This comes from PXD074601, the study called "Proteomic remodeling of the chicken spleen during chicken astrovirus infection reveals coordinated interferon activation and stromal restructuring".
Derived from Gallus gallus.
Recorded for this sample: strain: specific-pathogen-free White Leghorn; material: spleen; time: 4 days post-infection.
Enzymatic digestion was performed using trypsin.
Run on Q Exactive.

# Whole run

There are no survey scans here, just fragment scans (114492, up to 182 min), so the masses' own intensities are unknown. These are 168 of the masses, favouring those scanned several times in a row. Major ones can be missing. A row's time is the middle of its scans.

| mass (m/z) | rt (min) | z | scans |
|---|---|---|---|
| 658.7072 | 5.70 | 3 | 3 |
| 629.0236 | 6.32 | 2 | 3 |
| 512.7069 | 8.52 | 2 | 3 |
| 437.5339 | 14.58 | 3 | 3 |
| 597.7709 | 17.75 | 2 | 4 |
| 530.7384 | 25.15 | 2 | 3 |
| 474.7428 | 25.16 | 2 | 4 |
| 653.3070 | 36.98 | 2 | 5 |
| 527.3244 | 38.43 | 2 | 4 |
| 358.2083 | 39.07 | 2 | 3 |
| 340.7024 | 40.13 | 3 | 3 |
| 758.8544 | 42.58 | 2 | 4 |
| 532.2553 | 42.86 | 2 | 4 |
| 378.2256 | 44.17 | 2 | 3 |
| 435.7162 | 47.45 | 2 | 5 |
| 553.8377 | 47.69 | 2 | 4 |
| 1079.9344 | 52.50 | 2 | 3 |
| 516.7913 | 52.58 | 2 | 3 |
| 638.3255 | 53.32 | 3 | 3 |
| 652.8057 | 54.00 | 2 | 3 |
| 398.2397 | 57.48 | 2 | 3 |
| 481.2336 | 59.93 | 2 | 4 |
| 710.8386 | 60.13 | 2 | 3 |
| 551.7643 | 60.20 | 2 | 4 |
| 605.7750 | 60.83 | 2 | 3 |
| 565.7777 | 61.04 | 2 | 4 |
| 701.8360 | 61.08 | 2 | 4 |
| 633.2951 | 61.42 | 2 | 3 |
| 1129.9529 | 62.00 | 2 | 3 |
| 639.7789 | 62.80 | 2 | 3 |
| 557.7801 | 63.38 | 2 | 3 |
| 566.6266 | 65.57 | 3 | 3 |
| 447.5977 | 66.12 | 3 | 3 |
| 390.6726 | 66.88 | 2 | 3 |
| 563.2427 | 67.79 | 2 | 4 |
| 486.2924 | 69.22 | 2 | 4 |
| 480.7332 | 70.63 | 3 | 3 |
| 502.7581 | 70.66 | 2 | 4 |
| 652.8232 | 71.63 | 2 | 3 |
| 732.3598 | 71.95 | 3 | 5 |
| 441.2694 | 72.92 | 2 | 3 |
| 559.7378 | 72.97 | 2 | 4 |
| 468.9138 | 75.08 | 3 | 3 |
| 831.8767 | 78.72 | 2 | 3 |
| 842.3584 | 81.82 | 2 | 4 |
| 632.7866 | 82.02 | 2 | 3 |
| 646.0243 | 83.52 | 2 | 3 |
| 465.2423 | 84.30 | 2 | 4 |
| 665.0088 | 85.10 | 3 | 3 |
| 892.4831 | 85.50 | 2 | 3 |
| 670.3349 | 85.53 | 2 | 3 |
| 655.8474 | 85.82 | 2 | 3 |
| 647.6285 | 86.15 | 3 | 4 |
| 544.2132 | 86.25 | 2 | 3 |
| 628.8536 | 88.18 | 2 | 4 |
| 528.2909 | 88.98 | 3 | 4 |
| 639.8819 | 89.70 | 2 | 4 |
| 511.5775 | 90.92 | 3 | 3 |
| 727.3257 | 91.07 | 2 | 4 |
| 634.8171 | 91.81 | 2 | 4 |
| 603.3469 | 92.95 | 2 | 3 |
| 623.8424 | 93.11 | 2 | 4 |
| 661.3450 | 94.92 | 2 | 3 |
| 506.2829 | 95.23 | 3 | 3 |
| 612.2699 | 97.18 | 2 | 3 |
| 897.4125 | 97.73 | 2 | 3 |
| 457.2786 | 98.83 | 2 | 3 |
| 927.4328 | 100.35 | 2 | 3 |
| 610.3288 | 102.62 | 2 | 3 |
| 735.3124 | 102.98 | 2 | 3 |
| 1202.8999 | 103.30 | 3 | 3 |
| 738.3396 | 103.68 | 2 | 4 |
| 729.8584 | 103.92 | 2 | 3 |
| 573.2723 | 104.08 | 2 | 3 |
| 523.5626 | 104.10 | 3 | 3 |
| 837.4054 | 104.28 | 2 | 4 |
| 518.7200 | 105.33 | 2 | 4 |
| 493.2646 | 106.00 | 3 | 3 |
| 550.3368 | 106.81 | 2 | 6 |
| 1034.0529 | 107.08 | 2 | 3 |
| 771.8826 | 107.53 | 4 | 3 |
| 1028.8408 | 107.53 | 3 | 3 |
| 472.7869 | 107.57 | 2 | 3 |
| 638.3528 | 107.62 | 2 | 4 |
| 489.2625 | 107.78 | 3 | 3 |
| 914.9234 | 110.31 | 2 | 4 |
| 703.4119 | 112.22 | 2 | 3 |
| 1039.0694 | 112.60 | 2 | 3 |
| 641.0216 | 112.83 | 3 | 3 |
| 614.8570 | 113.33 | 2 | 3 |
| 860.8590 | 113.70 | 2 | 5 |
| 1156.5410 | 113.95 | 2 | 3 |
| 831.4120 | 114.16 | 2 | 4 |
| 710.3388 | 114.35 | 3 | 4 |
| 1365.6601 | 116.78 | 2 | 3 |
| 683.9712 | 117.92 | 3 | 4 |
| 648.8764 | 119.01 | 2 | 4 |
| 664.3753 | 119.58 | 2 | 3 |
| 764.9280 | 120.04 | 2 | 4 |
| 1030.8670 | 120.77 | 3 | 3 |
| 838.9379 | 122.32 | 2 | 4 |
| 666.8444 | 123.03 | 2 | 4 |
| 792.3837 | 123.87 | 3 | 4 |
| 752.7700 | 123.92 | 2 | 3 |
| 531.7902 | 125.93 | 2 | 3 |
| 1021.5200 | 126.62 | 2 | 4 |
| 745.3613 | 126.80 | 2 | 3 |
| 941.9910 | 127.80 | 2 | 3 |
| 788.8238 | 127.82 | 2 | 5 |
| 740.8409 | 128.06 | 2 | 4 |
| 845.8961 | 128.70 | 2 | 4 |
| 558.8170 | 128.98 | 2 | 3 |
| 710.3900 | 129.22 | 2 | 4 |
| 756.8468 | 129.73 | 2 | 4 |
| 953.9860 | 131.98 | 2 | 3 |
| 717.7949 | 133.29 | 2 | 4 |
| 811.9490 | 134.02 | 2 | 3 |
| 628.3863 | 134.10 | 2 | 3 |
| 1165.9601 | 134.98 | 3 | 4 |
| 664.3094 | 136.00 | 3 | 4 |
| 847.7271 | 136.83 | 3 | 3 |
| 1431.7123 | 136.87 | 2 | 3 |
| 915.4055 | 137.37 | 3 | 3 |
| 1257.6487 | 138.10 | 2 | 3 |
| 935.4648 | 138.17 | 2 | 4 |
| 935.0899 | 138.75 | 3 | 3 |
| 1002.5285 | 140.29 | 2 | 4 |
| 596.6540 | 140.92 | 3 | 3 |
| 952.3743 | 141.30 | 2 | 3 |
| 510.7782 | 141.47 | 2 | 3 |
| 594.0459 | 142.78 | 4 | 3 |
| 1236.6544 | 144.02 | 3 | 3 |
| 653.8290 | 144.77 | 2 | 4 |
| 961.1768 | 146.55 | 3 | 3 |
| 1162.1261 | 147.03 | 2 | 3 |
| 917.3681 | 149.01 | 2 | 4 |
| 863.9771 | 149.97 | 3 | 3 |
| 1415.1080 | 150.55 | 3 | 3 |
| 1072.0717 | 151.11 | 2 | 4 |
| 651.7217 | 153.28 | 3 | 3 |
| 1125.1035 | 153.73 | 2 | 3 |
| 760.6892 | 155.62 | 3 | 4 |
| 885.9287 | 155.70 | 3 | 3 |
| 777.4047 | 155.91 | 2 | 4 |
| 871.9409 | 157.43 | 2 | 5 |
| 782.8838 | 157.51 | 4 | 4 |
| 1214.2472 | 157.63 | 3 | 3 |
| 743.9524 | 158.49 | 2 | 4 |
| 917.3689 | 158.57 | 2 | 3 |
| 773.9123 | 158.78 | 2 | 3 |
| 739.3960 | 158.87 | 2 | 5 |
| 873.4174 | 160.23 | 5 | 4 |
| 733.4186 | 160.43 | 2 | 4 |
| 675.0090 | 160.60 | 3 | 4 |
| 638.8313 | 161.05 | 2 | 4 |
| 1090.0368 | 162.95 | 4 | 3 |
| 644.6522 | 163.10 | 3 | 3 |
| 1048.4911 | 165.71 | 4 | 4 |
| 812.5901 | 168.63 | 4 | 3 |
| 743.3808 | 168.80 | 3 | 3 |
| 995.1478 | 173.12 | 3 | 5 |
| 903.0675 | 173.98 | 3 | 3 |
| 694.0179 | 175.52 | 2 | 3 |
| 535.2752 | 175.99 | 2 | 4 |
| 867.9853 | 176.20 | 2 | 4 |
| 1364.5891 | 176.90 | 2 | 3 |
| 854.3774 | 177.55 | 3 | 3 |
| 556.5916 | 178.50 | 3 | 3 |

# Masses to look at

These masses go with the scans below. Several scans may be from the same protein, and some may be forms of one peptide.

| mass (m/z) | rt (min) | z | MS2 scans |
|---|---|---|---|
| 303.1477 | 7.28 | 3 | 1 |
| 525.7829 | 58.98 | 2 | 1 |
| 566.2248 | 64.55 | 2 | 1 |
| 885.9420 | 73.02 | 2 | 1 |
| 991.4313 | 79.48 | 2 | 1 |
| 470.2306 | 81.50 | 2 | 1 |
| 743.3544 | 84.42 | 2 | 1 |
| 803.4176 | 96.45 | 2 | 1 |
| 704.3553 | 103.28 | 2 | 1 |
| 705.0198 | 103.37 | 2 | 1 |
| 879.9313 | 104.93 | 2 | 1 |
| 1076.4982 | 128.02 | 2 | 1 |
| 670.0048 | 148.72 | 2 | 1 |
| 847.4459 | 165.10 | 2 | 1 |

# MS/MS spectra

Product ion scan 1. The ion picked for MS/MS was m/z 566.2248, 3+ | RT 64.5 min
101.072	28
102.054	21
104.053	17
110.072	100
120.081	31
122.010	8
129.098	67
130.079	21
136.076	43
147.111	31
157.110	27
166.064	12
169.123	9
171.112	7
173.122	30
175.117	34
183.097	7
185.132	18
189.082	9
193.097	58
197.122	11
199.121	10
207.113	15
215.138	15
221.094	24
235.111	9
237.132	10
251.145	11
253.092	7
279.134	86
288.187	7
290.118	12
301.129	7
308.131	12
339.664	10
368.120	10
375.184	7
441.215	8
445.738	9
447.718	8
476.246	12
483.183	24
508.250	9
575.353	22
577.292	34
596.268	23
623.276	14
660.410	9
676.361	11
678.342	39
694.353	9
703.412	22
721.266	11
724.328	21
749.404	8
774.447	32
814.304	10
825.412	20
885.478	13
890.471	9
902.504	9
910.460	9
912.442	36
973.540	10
Best match: GVVHDDMEC(mmts)SHYMK
Reliability: probable
Interpreted peaks: [(102.054, "Imm-E"), (104.053, "Imm-M"), (110.072, "Imm-H"), (136.076, "Imm-Y"), (147.111, "y1"), (441.215, "y3"), (508.250, "b5"), (623.276, "b6"), (814.304, "y6")]
Apparently also in the isolation window: GYSFTTTAER, 2+, precursor 566.77. Ions: y1 175.117, y4 476.246, y5 577.292, y6 678.342, y7 825.412, y8 912.442

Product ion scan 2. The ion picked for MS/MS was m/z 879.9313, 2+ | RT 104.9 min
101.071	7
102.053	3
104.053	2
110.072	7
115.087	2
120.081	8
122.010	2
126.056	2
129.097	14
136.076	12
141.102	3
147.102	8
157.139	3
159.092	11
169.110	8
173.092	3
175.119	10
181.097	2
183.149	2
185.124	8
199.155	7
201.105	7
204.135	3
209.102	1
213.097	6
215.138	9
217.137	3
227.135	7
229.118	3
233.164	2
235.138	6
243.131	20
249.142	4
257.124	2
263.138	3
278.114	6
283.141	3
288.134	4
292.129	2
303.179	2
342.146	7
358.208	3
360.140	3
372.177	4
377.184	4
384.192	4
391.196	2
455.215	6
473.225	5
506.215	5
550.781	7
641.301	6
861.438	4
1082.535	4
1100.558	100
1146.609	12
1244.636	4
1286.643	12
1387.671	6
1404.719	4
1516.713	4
Best match: IEETWPESEELLQR
Reliability: probable
Interpreted peaks: [(101.071, "Imm-Q"), (159.092, "Imm-W"), (175.119, "y1"), (215.138, "a2"), (243.131, "b2"), (288.134, "internal-TW"), (303.179, "y2"), (360.140, "internal-EET"), (372.177, "b3"), (455.215, "b4-H2O"), (473.225, "b4"), (550.781, "y9++"), (641.301, "b5-H2O"), (1082.535, "y9-H2O"), (1100.558, "y9"), (1286.643, "y10"), (1387.671, "y11"), (1516.713, "y12")]

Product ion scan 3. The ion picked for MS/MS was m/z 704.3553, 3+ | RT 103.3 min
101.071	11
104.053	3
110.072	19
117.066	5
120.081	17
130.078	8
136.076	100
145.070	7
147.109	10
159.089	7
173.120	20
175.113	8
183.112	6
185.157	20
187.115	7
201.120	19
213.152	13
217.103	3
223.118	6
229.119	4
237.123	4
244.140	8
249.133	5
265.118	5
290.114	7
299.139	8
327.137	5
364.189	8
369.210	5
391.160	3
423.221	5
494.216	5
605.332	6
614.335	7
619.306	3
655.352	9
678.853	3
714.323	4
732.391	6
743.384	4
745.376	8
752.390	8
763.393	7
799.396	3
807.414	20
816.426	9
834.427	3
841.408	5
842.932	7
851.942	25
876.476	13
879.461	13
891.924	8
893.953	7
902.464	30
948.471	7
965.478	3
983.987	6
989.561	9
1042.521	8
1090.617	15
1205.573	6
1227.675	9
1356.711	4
Best match: GSYTAQFEHTILLRPTC(mmts)K
Reliability: secure
Interpreted peaks: [(101.071, "Imm-Q"), (110.072, "Imm-H"), (117.066, "a2"), (120.081, "Imm-F"), (136.076, "Imm-Y"), (237.123, "internal-YT-CO"), (265.118, "internal-YT"), (290.114, "b3-H2O"), (391.160, "b4-H2O"), (494.216, "y4"), (605.332, "y10-H2O++"), (614.335, "y10++"), (678.853, "y11++"), (743.384, "y12-H2O++"), (745.376, "y6-H2O"), (752.390, "y12++"), (763.393, "y6"), (807.414, "y13-H2O++"), (816.426, "y13++"), (842.932, "y14-H2O++"), (851.942, "y14++"), (876.476, "y7"), (893.953, "y15-NH3++"), (902.464, "y15++"), (983.987, "y16++"), (989.561, "y8"), (1090.617, "y9"), (1227.675, "y10"), (1356.711, "y11")]

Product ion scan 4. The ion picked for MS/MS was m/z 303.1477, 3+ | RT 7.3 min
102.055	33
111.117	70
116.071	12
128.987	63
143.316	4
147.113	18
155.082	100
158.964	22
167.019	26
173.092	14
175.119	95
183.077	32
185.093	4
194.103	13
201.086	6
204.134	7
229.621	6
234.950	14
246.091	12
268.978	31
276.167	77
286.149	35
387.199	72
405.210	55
Best match: no confident match

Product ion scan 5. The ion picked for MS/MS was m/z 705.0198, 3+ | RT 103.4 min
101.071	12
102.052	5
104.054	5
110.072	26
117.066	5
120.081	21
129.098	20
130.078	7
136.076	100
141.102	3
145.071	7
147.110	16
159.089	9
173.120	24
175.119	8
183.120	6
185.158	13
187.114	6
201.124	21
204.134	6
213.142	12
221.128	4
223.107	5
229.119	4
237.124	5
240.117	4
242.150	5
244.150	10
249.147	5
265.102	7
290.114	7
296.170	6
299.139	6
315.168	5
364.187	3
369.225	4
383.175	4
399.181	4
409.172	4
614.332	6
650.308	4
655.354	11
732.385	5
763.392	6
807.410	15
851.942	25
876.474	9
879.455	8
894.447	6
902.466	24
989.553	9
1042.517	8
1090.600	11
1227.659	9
Best match: GSYTAQFEHTILLRPTC(mmts)K via the M+2 peak
Reliability: secure
Interpreted peaks: [(101.071, "Imm-Q"), (110.072, "Imm-H"), (117.066, "a2"), (120.081, "Imm-F"), (136.076, "Imm-Y"), (147.110, "y1"), (290.114, "b3-H2O"), (409.172, "b4"), (614.332, "y10++"), (650.308, "y5"), (763.392, "y6"), (807.410, "y13-H2O++"), (851.942, "y14++"), (876.474, "y7"), (902.466, "y15++"), (989.553, "y8"), (1090.600, "y9"), (1227.659, "y10")]

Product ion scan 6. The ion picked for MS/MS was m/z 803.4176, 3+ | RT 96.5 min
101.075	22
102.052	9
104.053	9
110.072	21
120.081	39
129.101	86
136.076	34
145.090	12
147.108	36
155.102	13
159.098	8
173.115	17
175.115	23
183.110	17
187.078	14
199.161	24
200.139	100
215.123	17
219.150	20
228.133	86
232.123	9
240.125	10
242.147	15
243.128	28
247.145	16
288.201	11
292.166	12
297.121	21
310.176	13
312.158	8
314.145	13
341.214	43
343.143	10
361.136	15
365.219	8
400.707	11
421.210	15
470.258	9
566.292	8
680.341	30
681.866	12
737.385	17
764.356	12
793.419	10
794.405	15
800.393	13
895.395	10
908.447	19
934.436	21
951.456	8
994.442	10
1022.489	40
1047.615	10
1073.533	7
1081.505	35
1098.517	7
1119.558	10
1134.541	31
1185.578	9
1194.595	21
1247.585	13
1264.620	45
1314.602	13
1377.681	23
Best match: unknown

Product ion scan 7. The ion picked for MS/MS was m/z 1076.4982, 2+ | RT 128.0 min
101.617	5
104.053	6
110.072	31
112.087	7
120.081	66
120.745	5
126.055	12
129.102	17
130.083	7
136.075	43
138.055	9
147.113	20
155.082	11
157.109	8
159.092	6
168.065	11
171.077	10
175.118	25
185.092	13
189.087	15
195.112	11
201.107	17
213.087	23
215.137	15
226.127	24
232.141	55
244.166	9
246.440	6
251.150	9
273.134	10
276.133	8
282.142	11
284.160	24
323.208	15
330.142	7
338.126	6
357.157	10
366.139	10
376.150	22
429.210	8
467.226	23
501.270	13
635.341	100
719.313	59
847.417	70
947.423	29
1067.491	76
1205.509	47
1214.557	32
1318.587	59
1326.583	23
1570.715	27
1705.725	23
Best match: ELGFSNSVIEEIDHDYER
Reliability: probable
Interpreted peaks: [(110.072, "Imm-H"), (112.087, "Imm-R-NH3"), (120.081, "Imm-F"), (136.075, "Imm-Y"), (157.109, "y1-H2O"), (175.118, "y1"), (215.137, "a2"), (282.142, "b3-H2O"), (429.210, "b4-H2O"), (467.226, "y3"), (719.313, "y5"), (947.423, "y7"), (1067.491, "parent-H2O++"), (1205.509, "y9"), (1318.587, "y10")]

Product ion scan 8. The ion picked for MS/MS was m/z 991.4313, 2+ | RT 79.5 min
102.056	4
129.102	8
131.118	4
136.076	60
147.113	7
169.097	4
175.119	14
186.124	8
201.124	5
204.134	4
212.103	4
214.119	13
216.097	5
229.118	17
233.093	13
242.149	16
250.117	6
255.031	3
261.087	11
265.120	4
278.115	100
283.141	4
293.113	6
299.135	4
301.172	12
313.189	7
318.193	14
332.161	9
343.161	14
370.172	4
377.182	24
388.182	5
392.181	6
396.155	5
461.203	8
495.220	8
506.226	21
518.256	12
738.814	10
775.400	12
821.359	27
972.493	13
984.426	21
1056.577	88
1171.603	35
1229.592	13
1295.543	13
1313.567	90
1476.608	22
Best match: YNVEYPTMYSTDAENGK
Reliability: secure
Interpreted peaks: [(102.056, "Imm-E"), (129.102, "y1-H2O"), (136.076, "Imm-Y"), (147.113, "y1"), (186.124, "y2-H2O"), (201.124, "internal-VE-CO"), (204.134, "y2"), (214.119, "internal-NV"), (229.118, "internal-VE"), (250.117, "a2"), (261.087, "b2-NH3"), (265.120, "internal-EY-CO"), (278.115, "b2"), (293.113, "internal-EY"), (343.161, "internal-NVE"), (377.182, "b3"), (392.181, "internal-VEY"), (396.155, "internal-TMY"), (506.226, "b4"), (518.256, "y5"), (738.814, "y13++"), (821.359, "y8"), (984.426, "y9"), (1295.543, "y12-H2O"), (1313.567, "y12")]

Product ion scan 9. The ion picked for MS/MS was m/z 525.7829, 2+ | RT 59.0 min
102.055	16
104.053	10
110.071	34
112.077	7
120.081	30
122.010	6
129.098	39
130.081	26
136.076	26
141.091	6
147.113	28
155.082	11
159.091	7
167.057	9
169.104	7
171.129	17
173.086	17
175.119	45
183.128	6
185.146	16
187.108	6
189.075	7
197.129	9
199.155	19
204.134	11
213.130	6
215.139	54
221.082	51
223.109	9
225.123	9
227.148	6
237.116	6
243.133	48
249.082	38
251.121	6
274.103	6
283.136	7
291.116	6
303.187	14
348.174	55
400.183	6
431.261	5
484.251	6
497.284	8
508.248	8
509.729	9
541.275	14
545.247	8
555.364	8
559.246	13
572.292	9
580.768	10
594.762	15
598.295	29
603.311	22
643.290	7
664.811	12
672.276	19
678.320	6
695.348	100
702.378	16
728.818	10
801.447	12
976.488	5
Best match: ELLPGGPPDR
Reliability: secure
Interpreted peaks: [(102.055, "a1"), (175.119, "y1"), (215.139, "a2"), (225.123, "b2-H2O"), (243.133, "b2"), (348.174, "y7++"), (484.251, "y4"), (541.275, "y5"), (598.295, "y6"), (678.320, "y7-NH3"), (695.348, "y7")]
Apparently also in the isolation window: C(mmts)VVVGDGAVGK, 2+, precursor 525.26. Ions: y1 147.113, y2 204.134, y5 431.261, y7 603.311, y8 702.378, y9 801.447

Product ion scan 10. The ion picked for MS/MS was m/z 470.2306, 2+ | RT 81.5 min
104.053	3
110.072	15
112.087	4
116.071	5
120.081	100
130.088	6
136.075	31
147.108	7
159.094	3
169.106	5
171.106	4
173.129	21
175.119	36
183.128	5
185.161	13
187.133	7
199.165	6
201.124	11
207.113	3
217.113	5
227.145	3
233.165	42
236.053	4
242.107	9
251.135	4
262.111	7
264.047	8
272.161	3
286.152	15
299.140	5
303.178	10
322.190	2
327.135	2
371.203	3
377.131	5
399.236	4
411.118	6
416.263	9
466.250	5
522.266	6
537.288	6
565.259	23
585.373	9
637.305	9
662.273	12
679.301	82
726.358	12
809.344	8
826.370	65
Best match: IFNC(mmts)IQR
Reliability: secure
Interpreted peaks: [(112.087, "Imm-R-NH3"), (120.081, "Imm-F"), (175.119, "y1"), (233.165, "a2"), (236.053, "internal-NC(mmts)-CO"), (264.047, "internal-NC(mmts)"), (286.152, "y2-NH3"), (303.178, "y2"), (377.131, "internal-NC(mmts)I"), (399.236, "y3-NH3"), (411.118, "internal-FNC(mmts)"), (416.263, "y3"), (565.259, "y4"), (662.273, "y5-NH3"), (679.301, "y5"), (809.344, "y6-NH3"), (826.370, "y6")]

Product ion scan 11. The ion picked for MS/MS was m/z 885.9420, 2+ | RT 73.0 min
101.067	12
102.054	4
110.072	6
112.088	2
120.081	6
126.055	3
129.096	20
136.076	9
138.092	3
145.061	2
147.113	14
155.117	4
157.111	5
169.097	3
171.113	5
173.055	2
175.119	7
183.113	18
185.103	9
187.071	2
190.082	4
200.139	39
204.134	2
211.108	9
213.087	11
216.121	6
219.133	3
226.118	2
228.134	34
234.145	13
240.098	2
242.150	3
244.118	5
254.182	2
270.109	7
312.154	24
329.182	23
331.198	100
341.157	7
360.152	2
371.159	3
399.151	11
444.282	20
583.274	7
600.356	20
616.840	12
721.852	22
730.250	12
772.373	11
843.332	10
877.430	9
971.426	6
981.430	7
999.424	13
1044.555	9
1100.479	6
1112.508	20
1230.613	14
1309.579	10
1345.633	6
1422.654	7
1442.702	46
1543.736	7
Best match: QVTPDGESDEIGVIPSK
Reliability: secure
Interpreted peaks: [(102.054, "Imm-E"), (145.061, "internal-DG-CO"), (147.113, "y1"), (171.113, "internal-IG"), (173.055, "internal-DG"), (187.071, "internal-GE"), (200.139, "a2"), (211.108, "b2-NH3"), (213.087, "internal-PD"), (228.134, "b2"), (234.145, "y2"), (270.109, "internal-PDG"), (312.154, "b3-NH3"), (329.182, "b3"), (331.198, "y3"), (371.159, "internal-TPDG"), (399.151, "internal-PDGE"), (444.282, "y4"), (721.852, "y14++"), (772.373, "y15++"), (877.430, "parent-NH3++"), (1044.555, "y10"), (1230.613, "y12"), (1309.579, "b13-H2O"), (1442.702, "y14"), (1543.736, "y15")]

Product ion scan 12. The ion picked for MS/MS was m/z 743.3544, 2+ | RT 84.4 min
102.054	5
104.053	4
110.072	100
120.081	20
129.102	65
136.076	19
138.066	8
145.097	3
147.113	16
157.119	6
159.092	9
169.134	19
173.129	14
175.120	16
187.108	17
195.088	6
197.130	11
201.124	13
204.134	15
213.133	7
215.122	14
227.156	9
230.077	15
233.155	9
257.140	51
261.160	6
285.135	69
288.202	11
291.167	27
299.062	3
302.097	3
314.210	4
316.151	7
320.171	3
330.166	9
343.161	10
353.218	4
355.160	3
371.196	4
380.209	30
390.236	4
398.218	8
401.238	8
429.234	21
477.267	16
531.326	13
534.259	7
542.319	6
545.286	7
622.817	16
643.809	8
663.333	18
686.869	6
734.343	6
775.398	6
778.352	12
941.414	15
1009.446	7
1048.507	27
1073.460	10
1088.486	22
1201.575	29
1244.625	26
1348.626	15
Best match: HFLFYDGESVSGK
Reliability: secure
Interpreted peaks: [(102.054, "Imm-E"), (110.072, "Imm-H"), (120.081, "Imm-F"), (129.102, "y1-H2O"), (136.076, "Imm-Y"), (147.113, "y1"), (187.108, "y2-NH3"), (204.134, "y2"), (257.140, "a2"), (261.160, "internal-FL"), (285.135, "b2"), (291.167, "y3"), (302.097, "internal-DGE"), (316.151, "internal-ESV"), (380.209, "b3-H2O"), (390.236, "y4"), (398.218, "b3"), (477.267, "y5"), (545.286, "b4"), (663.333, "y7"), (734.343, "parent-H2O++"), (778.352, "y8"), (941.414, "y9"), (1009.446, "b8"), (1088.486, "y10"), (1201.575, "y11"), (1348.626, "y12")]

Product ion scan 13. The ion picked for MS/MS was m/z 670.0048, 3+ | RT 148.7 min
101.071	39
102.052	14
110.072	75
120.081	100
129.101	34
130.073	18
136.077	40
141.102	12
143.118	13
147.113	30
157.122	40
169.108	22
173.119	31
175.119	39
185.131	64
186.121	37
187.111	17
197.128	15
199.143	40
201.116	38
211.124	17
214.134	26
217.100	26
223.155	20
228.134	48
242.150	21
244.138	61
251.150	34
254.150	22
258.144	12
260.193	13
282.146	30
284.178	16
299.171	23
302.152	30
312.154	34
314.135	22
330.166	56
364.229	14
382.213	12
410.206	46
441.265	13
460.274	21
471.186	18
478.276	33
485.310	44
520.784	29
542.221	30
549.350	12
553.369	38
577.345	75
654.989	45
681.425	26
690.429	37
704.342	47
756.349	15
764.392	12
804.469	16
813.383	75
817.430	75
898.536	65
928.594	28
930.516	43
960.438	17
Best match: HLLNVINENFGTLAFC(mmts)R via the M+1 peak
Reliability: secure
Interpreted peaks: [(110.072, "Imm-H"), (120.081, "Imm-F"), (175.119, "y1"), (223.155, "a2"), (251.150, "b2"), (364.229, "b3"), (460.274, "b4-H2O"), (471.186, "y3"), (478.276, "b4"), (542.221, "y4"), (549.350, "a5"), (577.345, "b5"), (690.429, "b6"), (756.349, "y6"), (804.469, "b7"), (813.383, "y7"), (960.438, "y8")]

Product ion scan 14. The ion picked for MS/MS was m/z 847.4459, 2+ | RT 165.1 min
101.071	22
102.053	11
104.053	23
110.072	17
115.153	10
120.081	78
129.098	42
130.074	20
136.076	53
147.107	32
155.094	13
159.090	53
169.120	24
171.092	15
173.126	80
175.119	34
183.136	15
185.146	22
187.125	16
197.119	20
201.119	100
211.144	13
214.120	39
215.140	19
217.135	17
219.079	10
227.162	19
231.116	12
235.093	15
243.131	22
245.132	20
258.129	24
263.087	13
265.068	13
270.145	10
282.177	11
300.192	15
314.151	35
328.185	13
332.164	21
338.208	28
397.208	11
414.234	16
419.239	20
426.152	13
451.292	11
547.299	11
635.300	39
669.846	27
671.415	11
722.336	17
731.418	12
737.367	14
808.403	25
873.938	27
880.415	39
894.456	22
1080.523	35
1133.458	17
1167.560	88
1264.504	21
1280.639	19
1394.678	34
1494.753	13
Best match: TVVNISSLC(mmts)ALQPFR
Reliability: secure
Interpreted peaks: [(101.071, "Imm-Q"), (120.081, "Imm-F"), (173.126, "a2"), (175.119, "y1"), (282.177, "b3-H2O"), (300.192, "b3"), (397.208, "b4-NH3"), (414.234, "b4"), (419.239, "y3"), (547.299, "y4"), (731.418, "y6"), (880.415, "y7"), (1080.523, "y9"), (1167.560, "y10"), (1280.639, "y11"), (1394.678, "y12")]

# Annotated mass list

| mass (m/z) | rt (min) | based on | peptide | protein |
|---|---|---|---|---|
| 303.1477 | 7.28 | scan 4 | unknown | - |
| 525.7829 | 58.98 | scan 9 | ELLPGGPPDR | SPR |
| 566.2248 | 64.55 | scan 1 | GVVHDDMEC(mmts)SHYMK | METAP2 |
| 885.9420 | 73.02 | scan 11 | QVTPDGESDEIGVIPSK | DLG1 |
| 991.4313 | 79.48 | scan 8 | YNVEYPTMYSTDAENGK | MGST3 |
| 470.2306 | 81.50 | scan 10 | IFNC(mmts)IQR | MGST3 |
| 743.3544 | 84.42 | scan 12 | HFLFYDGESVSGK | VPS26A |
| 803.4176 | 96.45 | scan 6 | unknown | - |
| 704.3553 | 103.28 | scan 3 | GSYTAQFEHTILLRPTC(mmts)K | METAP2 |
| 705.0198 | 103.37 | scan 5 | GSYTAQFEHTILLRPTC(mmts)K via the M+2 peak | METAP2 |
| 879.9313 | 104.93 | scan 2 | IEETWPESEELLQR | RIPK1 |
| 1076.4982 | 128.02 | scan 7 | ELGFSNSVIEEIDHDYER | RIPK1 |
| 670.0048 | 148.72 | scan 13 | HLLNVINENFGTLAFC(mmts)R via the M+1 peak | METAP2 |
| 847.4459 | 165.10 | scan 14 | TVVNISSLC(mmts)ALQPFR | SPR |

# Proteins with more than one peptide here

- Scans 1, 3, 5 and 13: 3 peptides of Methionine aminopeptidase 2 (METAP2, A0A8V0YJE7). These scans cover residues 423-436, 452-468 and 503-520 of its 529 residues.
- Scans 2 and 7: 2 peptides of Receptor interacting serine/threonine kinase 1 (RIPK1, Q5F3U2). These scans cover residues 299-312 and 616-633 of its 683 residues.
- Scans 8 and 10: 2 peptides of Glutathione S-transferase 3, mitochondrial (MGST3, A0A8V0Y9R9). These scans cover residues 36-59 of its 145 residues.
- Scans 9 and 14: 2 peptides of Sepiapterin reductase (SPR, A0A8V0ZD26). These scans cover residues 92-101 and 192-206 of its 302 residues.